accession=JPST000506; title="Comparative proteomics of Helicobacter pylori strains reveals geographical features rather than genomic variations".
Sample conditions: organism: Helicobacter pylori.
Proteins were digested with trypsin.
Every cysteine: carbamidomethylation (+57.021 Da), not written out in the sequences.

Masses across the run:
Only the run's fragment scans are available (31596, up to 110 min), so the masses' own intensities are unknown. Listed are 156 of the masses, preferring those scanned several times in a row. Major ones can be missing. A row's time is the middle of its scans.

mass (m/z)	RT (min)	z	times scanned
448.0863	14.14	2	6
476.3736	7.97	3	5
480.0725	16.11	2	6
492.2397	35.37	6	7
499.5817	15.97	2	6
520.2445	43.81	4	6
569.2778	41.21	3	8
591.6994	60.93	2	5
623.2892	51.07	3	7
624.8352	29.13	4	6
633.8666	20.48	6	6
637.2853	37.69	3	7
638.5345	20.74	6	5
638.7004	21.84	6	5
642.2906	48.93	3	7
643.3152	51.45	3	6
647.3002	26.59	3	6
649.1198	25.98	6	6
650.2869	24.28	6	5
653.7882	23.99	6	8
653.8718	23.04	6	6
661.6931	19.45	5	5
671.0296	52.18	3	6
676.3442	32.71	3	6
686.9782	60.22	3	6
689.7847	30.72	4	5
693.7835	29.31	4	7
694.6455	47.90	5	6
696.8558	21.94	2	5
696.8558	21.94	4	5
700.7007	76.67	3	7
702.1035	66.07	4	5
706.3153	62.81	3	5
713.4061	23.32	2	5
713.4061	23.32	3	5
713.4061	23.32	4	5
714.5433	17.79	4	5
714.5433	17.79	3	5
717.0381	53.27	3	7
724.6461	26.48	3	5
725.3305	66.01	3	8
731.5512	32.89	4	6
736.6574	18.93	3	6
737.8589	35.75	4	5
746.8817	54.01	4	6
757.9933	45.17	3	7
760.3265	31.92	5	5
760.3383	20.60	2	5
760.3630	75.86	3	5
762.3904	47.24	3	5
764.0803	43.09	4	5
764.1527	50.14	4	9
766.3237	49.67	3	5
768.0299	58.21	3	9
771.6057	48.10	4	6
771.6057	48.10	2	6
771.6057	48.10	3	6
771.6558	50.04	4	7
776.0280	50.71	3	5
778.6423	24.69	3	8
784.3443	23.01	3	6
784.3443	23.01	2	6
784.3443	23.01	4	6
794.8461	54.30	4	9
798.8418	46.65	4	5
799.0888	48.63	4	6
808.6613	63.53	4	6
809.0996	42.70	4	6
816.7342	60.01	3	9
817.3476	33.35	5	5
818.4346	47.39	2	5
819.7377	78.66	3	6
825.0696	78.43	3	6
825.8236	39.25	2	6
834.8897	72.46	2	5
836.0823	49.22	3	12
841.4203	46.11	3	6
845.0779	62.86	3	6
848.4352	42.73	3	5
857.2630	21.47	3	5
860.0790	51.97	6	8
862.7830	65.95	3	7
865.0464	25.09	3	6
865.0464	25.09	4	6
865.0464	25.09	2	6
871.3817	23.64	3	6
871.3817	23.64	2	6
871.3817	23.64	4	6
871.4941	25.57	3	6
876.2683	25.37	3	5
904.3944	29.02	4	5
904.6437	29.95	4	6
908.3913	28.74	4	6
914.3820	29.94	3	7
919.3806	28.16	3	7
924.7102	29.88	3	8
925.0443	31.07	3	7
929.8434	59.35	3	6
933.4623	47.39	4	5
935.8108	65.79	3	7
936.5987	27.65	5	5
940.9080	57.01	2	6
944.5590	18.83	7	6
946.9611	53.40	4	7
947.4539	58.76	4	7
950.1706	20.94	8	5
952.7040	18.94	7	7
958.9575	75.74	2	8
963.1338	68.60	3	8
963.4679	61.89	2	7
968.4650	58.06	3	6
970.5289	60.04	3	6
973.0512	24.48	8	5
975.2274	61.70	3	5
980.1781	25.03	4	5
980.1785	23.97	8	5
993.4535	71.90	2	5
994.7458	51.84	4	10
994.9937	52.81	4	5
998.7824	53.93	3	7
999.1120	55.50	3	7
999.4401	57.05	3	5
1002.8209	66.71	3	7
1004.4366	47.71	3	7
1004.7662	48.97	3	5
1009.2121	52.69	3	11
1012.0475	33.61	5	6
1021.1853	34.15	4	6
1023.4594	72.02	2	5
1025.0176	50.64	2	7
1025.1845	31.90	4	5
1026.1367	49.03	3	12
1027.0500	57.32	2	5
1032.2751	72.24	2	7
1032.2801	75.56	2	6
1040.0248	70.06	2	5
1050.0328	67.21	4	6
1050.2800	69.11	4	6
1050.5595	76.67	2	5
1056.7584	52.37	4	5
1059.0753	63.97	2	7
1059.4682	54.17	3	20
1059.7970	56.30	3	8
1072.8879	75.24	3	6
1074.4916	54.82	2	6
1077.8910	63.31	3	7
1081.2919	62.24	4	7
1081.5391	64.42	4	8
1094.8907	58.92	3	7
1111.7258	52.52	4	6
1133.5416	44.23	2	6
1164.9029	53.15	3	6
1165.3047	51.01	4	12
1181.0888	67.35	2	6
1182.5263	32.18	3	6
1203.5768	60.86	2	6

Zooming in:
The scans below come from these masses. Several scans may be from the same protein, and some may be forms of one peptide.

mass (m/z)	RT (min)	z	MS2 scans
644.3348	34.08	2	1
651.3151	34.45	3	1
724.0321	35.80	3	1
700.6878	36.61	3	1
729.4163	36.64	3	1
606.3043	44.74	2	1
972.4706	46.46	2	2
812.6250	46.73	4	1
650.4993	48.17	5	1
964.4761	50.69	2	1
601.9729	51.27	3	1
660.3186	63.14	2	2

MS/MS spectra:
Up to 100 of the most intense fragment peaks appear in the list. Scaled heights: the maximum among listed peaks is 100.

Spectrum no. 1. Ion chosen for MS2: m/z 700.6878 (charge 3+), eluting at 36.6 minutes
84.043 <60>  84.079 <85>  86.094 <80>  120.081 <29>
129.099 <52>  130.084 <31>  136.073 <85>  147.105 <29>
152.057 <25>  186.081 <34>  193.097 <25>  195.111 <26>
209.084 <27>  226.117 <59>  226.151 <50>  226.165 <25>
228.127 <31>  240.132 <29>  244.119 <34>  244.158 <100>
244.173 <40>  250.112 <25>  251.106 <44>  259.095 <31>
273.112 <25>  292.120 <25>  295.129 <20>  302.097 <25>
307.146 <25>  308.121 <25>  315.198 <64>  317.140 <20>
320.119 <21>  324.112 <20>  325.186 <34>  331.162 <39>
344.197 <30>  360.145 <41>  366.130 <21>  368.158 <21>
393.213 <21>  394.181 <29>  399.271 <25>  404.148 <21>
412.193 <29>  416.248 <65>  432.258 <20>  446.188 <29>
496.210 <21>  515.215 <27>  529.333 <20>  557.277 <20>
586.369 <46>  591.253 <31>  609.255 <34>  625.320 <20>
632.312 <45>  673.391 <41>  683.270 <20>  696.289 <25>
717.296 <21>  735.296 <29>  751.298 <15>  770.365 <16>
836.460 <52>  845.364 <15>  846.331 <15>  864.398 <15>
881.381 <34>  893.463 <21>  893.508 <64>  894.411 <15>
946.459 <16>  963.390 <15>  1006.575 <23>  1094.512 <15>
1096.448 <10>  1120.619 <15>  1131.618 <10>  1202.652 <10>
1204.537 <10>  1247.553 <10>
Annotation:
y2: 244.158
y3: 315.198
y4: 416.248
y5: 529.333
y6: 586.369
y7: 673.391
y8: 836.460
y9: 893.463
y10: 1006.575
y11: 1120.619
b3: 331.162
b4: 446.188
b5: 609.255
b6: 696.289
b8: 881.381
b10: 1094.512
y1-NH3: 130.084
y12-NH3: 1202.652
b2-H2O: 226.117
b5-H2O: 591.253
b7-H2O: 735.296
b7-H2O^2+: 368.158
b9-NH3: 963.390
b12-NH3: 1247.553
int YSG: 308.121
int SDY: 366.130
imm Q-NH3: 84.043
imm K-NH3: 84.079
imm L/I: 86.094
imm Y: 136.073
Shortlist:
1) DKSDYSGQVNLGYSGITAPK (prob. 99%)
Source protein: TonB-dependent receptor family protein (F7218_02790, A0A7K1NZE2)

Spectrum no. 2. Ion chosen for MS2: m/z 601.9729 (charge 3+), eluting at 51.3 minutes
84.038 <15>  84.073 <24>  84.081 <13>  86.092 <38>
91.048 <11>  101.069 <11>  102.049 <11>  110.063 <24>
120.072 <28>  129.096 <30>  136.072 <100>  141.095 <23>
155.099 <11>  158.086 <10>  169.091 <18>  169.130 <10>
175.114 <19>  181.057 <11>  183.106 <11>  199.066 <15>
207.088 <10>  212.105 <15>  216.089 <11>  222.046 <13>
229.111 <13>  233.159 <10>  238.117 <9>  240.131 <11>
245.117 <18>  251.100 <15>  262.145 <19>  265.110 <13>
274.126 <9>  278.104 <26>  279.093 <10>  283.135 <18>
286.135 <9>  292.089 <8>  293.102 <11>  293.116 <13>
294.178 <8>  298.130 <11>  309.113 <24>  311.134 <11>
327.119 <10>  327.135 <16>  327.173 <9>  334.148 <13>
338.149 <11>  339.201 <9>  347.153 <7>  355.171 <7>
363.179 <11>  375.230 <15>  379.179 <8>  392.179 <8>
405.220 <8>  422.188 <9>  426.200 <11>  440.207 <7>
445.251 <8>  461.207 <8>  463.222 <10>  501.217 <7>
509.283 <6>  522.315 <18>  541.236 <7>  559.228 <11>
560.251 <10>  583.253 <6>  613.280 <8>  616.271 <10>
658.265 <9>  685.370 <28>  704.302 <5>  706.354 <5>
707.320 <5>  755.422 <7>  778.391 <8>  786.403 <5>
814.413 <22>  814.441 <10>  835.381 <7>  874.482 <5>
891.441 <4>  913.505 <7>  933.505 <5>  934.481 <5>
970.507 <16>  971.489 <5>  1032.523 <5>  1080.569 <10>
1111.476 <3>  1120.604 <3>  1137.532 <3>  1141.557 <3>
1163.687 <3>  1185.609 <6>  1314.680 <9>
Annotation:
y1: 175.114
y2: 262.145
y3: 375.230
y4: 522.315
y5: 685.370
y6: 814.413
y7: 913.505
y8: 970.507
y10: 1185.609
y11: 1314.680
b3: 278.104
b7: 706.354
b9: 891.441
y1-NH3: 158.086
y2-NH3: 245.117
y9-H2O: 1080.569
imm Q: 101.069
Shortlist:
1) GGYIVESQGVEYFLSR (prob. 99%)
Source protein: Small ribosomal subunit protein bS1 (rpsA, P56008)

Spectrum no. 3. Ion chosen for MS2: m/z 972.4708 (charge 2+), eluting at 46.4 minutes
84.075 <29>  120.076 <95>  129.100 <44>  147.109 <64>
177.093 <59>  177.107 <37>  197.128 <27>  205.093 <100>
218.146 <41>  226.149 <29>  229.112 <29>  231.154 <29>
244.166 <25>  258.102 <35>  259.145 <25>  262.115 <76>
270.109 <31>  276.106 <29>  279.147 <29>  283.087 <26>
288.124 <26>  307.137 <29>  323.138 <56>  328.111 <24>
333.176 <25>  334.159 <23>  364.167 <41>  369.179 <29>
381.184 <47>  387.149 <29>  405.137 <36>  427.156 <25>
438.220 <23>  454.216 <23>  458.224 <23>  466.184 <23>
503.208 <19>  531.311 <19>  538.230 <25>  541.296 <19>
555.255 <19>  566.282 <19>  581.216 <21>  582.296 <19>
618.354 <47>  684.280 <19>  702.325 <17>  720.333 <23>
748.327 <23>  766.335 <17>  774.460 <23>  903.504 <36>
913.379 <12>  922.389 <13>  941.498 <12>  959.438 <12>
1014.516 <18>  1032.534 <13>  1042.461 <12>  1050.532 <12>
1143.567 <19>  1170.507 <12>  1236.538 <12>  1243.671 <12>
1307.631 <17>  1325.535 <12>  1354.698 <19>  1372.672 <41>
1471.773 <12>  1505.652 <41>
Annotation:
y1: 147.109
y2: 218.146
y5: 531.311
y6: 618.354
y8: 774.460
y9: 903.504
y10: 1032.534
y12: 1307.631
b2: 205.093
b3: 262.115
b10: 1170.507
y10-H2O: 1014.516
y11-NH3: 1143.567
y13-CH4SO: 1372.672
b7-H2O: 766.335
a2: 177.107
int SEA-H2O: 270.109
int SEA: 288.124
Shortlist:
1) GFGFVEM(ox)QEEGVSEAIAK (prob. 99%)
Source protein: RNA-binding protein (HG562_02800, A0A083YF93)

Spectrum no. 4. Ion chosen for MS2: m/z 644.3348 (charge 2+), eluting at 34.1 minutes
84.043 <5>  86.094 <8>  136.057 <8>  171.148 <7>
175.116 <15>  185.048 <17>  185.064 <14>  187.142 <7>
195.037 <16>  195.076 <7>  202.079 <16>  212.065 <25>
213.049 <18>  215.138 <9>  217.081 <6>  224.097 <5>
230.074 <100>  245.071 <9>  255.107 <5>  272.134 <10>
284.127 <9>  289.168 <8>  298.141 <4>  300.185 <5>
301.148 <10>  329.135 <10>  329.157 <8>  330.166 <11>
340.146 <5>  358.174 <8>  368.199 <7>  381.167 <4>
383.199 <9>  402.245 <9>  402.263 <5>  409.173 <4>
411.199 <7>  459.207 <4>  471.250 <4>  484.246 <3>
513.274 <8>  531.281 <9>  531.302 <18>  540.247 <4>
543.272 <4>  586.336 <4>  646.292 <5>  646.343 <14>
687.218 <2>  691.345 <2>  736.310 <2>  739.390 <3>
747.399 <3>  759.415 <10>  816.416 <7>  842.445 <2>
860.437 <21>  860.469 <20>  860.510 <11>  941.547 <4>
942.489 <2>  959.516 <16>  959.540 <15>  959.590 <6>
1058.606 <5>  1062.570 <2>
Annotation:
y1: 175.116
y2: 289.168
y3: 402.245
y4: 531.281
y5: 646.292
y6: 759.415
y7: 860.437
y8: 959.516
y9: 1058.606
b2: 230.074
b3: 329.135
y2-NH3: 272.134
y4-H2O: 513.274
y7-H2O: 842.445
y8-NH3: 942.489
y8-H2O^2+: 471.250
b2-H2O: 212.065
b2-NH3: 213.049
b4-NH3: 411.199
b7-H2O: 739.390
a2: 202.079
a3: 301.148
int TI-CO: 187.142
int TI: 215.138
int DE-CO: 217.081
int DE: 245.071
int VVT: 300.185
int TID: 330.166
int TIDE: 459.207
imm E-H2O: 84.043
imm L/I: 86.094
Shortlist:
1) DNVVTIDEINR (prob. 99%)
Source protein: Cell division protein FtsA (ftsA, A0AAE7TR08)

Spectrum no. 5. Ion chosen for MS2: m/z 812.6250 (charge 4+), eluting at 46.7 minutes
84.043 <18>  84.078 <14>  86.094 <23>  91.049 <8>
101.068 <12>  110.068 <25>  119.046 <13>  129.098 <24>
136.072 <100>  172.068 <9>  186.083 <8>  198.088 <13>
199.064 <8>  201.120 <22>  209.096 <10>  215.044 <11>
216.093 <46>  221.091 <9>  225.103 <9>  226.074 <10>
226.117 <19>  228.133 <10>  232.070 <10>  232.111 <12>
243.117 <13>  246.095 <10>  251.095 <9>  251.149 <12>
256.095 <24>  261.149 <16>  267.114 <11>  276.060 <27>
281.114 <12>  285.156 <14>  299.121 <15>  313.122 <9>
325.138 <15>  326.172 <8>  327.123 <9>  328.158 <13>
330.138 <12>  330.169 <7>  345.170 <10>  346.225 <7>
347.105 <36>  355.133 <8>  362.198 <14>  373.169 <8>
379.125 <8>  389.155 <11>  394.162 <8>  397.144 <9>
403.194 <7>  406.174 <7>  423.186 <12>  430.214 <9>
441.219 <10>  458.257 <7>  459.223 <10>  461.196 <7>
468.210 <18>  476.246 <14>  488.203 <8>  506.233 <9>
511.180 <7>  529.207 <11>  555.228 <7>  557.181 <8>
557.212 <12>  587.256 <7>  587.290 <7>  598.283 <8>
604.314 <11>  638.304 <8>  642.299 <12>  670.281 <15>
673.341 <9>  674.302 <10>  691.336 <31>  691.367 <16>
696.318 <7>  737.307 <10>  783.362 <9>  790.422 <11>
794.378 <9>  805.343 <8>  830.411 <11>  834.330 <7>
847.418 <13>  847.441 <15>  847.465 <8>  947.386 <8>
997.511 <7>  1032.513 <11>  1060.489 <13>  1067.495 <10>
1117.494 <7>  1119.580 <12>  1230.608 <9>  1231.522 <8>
Annotation:
y2: 261.149
y3: 362.198
y4: 476.246
y5: 604.314
y6: 691.336
y7: 790.422
y8: 847.418
y10: 1032.513
y11: 1119.580
b2: 232.070
b3: 347.105
b6: 737.307
y3-NH3: 345.170
y4-NH3: 459.223
y5-NH3: 587.290
y6-H2O: 673.341
y6-NH3: 674.302
y8-NH3: 830.411
b5-NH3: 557.212
int LGN: 285.156
int SQN: 330.138
int CDL: 389.155
int GCHL: 468.210
int DLNY: 506.233
imm Q-NH3: 84.043
imm K-NH3: 84.078
imm L/I: 86.094
imm Q: 101.068
Shortlist:
1) ACDLNYSNGCHLLGNLYYSGQGVSQNTNK (prob. 90%)
Source protein: Putative beta-lactamase HcpC (hcpC, Q9ZKB5)

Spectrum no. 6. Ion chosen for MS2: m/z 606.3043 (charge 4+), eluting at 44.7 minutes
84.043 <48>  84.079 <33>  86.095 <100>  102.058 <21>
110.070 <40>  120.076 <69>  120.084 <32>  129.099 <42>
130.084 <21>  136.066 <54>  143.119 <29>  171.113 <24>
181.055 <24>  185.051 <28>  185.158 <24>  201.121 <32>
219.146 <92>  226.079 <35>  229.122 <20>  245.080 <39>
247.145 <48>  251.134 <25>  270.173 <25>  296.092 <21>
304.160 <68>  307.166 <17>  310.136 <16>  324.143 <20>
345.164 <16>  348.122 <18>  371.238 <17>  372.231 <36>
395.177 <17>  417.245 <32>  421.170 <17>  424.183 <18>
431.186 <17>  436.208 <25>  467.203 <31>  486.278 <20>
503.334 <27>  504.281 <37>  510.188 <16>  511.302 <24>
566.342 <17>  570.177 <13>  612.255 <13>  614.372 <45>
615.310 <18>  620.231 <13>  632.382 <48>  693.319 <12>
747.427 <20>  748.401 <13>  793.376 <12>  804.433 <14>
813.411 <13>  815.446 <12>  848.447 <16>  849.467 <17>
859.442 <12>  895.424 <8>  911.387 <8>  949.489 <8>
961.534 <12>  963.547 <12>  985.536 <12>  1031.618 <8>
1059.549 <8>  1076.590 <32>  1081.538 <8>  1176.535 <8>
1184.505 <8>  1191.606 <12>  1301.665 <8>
Annotation:
y4: 503.334
y5: 632.382
y6: 747.427
y7: 848.447
y8: 961.534
y9: 1076.590
y10: 1191.606
y18^2+: 1059.549
b2: 247.145
b3: 304.160
b4: 417.245
y1-NH3: 130.084
y5-H2O: 614.372
y11-H2O: 1301.665
a1: 120.084
a2: 219.146
int ERIS: 486.278
imm E-H2O: 84.043
imm K-NH3: 84.079
imm L/I: 86.095
imm E: 102.058
Shortlist:
1) FVGLVIDEDNQDDLTDERISK with an M+1 precursor (prob. 65%)
2) FVGLVIDEDN(deam)QDDLTDERISK (prob. 25%)
3) FVGLVIDEDNQ(deam)DDLTDERISK (prob. 5%)
Source protein: a variant or close relative of Flavodoxin (fldA, Q9ZK53)

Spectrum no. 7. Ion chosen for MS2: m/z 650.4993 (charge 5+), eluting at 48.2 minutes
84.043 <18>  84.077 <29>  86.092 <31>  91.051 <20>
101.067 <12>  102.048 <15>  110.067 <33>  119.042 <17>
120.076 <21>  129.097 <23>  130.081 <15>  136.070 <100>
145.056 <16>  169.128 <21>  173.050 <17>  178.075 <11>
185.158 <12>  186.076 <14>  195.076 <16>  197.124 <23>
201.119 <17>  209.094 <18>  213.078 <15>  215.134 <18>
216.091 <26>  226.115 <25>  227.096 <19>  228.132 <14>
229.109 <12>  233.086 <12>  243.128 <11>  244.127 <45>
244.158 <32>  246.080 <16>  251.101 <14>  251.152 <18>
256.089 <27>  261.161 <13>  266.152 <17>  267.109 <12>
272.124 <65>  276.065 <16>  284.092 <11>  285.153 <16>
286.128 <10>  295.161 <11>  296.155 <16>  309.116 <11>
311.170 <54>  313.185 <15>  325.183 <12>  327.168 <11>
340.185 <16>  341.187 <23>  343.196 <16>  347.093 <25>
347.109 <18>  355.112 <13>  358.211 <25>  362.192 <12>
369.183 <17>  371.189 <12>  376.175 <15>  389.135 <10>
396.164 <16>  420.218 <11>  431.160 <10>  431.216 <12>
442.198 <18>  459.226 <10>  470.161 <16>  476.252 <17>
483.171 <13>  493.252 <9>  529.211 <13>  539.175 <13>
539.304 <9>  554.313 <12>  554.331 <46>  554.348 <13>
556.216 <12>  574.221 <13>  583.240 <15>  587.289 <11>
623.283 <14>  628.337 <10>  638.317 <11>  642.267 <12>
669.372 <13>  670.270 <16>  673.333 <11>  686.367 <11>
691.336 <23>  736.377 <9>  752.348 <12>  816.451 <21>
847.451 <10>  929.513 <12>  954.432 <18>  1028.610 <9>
Annotation:
y2: 261.161
y3: 362.192
y4: 476.252
y6: 691.336
y8: 847.451
b3: 347.109
y2-NH3: 244.127
y4-NH3: 459.226
y5-NH3: 587.289
y6-H2O: 673.333
b4-H2O: 442.198
imm Q-NH3: 84.043
Shortlist:
1) ACDLDYSNGCHLLGNLYYSGQGVSQNTNK (prob. 60%)
Source protein: Putative beta-lactamase HcpC (hcpC, Q9ZKB5) (or a close relative), if the peptide is right

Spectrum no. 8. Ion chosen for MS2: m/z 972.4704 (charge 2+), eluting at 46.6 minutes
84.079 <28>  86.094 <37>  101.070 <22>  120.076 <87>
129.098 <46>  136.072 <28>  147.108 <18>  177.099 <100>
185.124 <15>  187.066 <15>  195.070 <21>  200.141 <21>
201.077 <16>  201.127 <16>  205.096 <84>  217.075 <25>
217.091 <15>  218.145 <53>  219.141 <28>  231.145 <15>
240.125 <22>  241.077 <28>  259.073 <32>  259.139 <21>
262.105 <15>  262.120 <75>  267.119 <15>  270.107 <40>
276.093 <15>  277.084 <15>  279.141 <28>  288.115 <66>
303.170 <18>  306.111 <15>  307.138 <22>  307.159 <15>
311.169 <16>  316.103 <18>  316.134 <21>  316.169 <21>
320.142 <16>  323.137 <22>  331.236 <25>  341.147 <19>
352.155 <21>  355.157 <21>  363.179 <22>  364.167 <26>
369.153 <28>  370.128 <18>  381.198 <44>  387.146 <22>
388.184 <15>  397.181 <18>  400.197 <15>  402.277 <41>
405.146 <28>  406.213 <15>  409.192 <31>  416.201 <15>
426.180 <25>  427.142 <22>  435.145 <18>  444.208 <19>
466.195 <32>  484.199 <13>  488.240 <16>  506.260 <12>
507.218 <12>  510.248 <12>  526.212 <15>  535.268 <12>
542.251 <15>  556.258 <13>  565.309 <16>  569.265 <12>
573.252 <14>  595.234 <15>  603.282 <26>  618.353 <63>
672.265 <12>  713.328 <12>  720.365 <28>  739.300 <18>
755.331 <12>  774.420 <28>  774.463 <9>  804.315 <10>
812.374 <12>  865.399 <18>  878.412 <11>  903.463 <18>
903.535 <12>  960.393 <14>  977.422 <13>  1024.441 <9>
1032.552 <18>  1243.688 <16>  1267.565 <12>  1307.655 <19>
The same precursor as scan 3 and at about the same time. Shared peaks include scan 3's b2, b3, y1, y2, y6, y10 and y12.
Annotation:
y1: 147.108
y2: 218.145
y3: 331.236
y4: 402.277
y6: 618.353
y8: 774.420
y9: 903.463
y10: 1032.552
y12: 1307.655
b2: 205.096
b3: 262.120
b4: 409.192
y2-H2O: 200.141
y2-NH3: 201.127
b9-NH3: 1024.441
a2: 177.099
a4: 381.198
int EM(ox)Q: 405.146
imm K-NH3: 84.079
imm L/I: 86.094
imm Q: 101.070
Shortlist:
1) GFGFVEM(ox)QEEGVSEAIAK (prob. 99%)
Source protein: RNA-binding protein (HG562_02800, A0A083YF93)

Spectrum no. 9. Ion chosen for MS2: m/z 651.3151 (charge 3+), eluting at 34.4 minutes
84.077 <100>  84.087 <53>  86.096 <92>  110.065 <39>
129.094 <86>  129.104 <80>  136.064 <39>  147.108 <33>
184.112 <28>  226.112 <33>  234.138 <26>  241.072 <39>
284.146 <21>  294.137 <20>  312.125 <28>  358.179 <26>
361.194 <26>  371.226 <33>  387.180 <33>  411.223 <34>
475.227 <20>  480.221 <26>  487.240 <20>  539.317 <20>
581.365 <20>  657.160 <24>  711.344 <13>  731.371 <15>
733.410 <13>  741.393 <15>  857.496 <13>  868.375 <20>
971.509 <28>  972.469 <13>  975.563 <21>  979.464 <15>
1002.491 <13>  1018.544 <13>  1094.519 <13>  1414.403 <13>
Annotation: none made
Shortlist: none found

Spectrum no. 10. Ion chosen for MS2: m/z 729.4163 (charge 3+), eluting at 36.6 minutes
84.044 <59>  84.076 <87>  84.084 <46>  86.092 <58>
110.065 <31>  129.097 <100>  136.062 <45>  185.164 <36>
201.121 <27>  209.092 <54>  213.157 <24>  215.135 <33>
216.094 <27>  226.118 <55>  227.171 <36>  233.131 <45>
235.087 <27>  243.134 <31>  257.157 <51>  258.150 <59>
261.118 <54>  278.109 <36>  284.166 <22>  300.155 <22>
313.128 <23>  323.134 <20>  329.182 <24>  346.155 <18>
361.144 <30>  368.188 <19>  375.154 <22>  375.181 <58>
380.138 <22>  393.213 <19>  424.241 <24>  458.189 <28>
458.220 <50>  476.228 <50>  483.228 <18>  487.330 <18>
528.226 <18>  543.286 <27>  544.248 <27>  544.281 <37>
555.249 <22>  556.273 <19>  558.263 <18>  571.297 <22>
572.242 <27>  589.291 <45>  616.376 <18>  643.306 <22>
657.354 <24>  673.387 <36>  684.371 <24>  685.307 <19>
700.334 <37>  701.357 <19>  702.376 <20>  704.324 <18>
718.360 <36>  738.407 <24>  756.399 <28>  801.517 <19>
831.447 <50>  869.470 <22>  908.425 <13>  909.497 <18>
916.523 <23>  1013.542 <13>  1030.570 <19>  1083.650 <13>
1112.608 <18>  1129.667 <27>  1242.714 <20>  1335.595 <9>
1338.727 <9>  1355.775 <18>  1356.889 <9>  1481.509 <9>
Annotation:
y4: 487.330
y5: 616.376
y6: 673.387
y8: 916.523
y9: 1030.570
y11: 1242.714
b6: 718.360
b7: 831.447
y2-NH3: 258.150
y9-NH3: 1013.542
y10-NH3: 1112.608
b2-NH3: 226.118
b4-H2O^2+: 243.134
b5-H2O^2+: 300.155
b12-H2O^2+: 684.371
int NTL: 329.182
int PYNT: 476.228
imm E-H2O: 84.044
imm K-NH3: 84.084
Shortlist:
1) KNPYNTLILVNDKGEIVQK (prob. 90%)
Source protein: Aliphatic amidase (amiE, Q9ZME1)

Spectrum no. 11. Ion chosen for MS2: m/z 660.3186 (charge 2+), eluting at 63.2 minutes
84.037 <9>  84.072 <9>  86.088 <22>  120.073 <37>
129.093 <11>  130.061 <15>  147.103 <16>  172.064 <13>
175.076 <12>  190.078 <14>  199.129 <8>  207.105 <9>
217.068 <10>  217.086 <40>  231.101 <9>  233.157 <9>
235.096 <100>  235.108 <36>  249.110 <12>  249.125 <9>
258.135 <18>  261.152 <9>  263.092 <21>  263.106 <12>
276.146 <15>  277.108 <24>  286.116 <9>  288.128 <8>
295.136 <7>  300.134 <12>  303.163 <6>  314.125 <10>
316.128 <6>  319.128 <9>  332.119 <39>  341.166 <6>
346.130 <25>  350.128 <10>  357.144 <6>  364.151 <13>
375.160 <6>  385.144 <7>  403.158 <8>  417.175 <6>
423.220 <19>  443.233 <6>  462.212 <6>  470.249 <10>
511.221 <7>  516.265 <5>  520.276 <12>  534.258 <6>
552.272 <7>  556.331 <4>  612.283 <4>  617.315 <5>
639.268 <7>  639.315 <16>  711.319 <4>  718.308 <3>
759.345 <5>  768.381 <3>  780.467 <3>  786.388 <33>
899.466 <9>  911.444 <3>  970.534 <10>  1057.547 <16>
Annotation:
y2: 276.146
y3: 423.220
y4: 552.272
y5: 639.315
y6: 786.388
y7: 899.466
y8: 970.534
y9: 1057.547
b2: 263.106
b3: 350.128
b5: 534.258
b7: 768.381
y2-H2O: 258.135
y9-H2O^2+: 520.276
b3-H2O: 332.119
b4-H2O: 403.158
b5-H2O: 516.265
a2: 235.108
int FSE: 364.151
int FSEF: 511.221
Shortlist:
1) DFSALFSEFEK (prob. 99%)
Source protein: Putative peroxiredoxin bcp (BB468_06215, A0A083YDS9)

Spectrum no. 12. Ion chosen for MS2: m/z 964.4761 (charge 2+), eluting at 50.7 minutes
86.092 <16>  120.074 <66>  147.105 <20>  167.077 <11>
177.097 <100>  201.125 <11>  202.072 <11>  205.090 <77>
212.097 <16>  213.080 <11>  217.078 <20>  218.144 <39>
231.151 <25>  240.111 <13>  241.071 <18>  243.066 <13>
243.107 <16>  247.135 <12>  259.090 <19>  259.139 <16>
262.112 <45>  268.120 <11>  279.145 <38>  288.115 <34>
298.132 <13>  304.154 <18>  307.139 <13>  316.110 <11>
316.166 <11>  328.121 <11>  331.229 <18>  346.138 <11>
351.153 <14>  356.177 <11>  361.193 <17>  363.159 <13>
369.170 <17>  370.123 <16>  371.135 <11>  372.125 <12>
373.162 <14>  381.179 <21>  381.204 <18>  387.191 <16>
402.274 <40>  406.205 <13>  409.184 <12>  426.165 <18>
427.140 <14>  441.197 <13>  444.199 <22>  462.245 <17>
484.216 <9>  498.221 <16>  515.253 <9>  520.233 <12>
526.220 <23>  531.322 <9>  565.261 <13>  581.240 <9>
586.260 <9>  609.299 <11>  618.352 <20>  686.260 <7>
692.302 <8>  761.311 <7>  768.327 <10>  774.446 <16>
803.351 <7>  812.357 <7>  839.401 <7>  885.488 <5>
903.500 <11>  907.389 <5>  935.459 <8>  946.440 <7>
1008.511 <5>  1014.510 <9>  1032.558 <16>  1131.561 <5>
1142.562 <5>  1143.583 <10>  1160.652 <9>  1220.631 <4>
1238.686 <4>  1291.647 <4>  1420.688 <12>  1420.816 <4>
Compared with scan 8, this peptide measures about 15.99 Da lighter. Recurring here: that scan's b2, b4, y2, y3, y4, y6 and y10. Shifted by that mass: scan 8's y12 to 1291.647.
Annotation:
y2: 218.144
y3: 331.229
y4: 402.274
y5: 531.322
y6: 618.352
y8: 774.446
y9: 903.500
y10: 1032.558
y12: 1291.647
y13: 1420.688
b2: 205.090
b3: 262.112
b4: 409.184
b7: 768.327
y2-NH3: 201.125
y9-H2O: 885.488
y10-H2O: 1014.510
y11-H2O: 1142.562
y11-NH3: 1143.583
a2: 177.097
int VSEA: 387.191
Shortlist:
1) GFGFVEMQEEGVSEAIAK (prob. 99%)
Source protein: RNA-binding protein (HG562_02800, A0A083YF93)

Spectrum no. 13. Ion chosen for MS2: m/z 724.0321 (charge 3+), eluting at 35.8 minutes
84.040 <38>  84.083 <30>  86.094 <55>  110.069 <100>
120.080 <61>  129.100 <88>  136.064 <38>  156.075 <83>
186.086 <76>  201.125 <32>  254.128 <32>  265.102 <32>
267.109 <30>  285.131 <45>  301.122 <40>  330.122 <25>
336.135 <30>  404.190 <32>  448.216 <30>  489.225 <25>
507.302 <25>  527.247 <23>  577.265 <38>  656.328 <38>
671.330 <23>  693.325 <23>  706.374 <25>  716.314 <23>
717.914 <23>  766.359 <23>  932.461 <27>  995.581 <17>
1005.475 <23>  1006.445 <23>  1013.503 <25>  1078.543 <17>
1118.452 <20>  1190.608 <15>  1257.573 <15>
Annotation:
y1: 156.075
y6: 656.328
y10: 1190.608
b2: 186.086
imm K-NH3: 84.083
imm L/I: 86.094
imm H: 110.069
imm F: 120.080
Shortlist:
1) NAGQEVMHLHFHILSGDKH (prob. 60%)
Source protein: Uncharacterized HIT-like protein HP_0404 (HP_0404, P64382), if the peptide is right

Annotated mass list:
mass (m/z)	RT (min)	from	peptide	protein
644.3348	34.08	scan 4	DNVVTIDEINR	ftsA
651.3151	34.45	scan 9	unlabelled	-
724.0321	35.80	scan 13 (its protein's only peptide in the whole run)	NAGQEVMHLHFHILSGDKH (uncertain)	HP_0404, if the peptide is right (rests on one peptide)
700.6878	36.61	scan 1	DKSDYSGQVNLGYSGITAPK	TonB-dependent receptor family protein (A0A7K1NZE2)
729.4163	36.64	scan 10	KNPYNTLILVNDKGEIVQK	amiE
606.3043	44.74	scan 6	FVGLVIDEDNQDDLTDERISK with an M+1 precursor (uncertain)	a variant or close relative of fldA
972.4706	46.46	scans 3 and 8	GFGFVEM(ox)QEEGVSEAIAK	RNA-binding protein (A0A083YF93)
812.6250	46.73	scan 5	ACDLNYSNGCHLLGNLYYSGQGVSQNTNK	hcpC
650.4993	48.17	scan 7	ACDLDYSNGCHLLGNLYYSGQGVSQNTNK (uncertain)	hcpC (or a close relative), if the peptide is right
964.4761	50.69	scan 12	GFGFVEMQEEGVSEAIAK	RNA-binding protein (A0A083YF93)
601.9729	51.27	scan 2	GGYIVESQGVEYFLSR	rpsA
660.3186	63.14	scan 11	DFSALFSEFEK	Putative peroxiredoxin bcp (A0A083YDS9)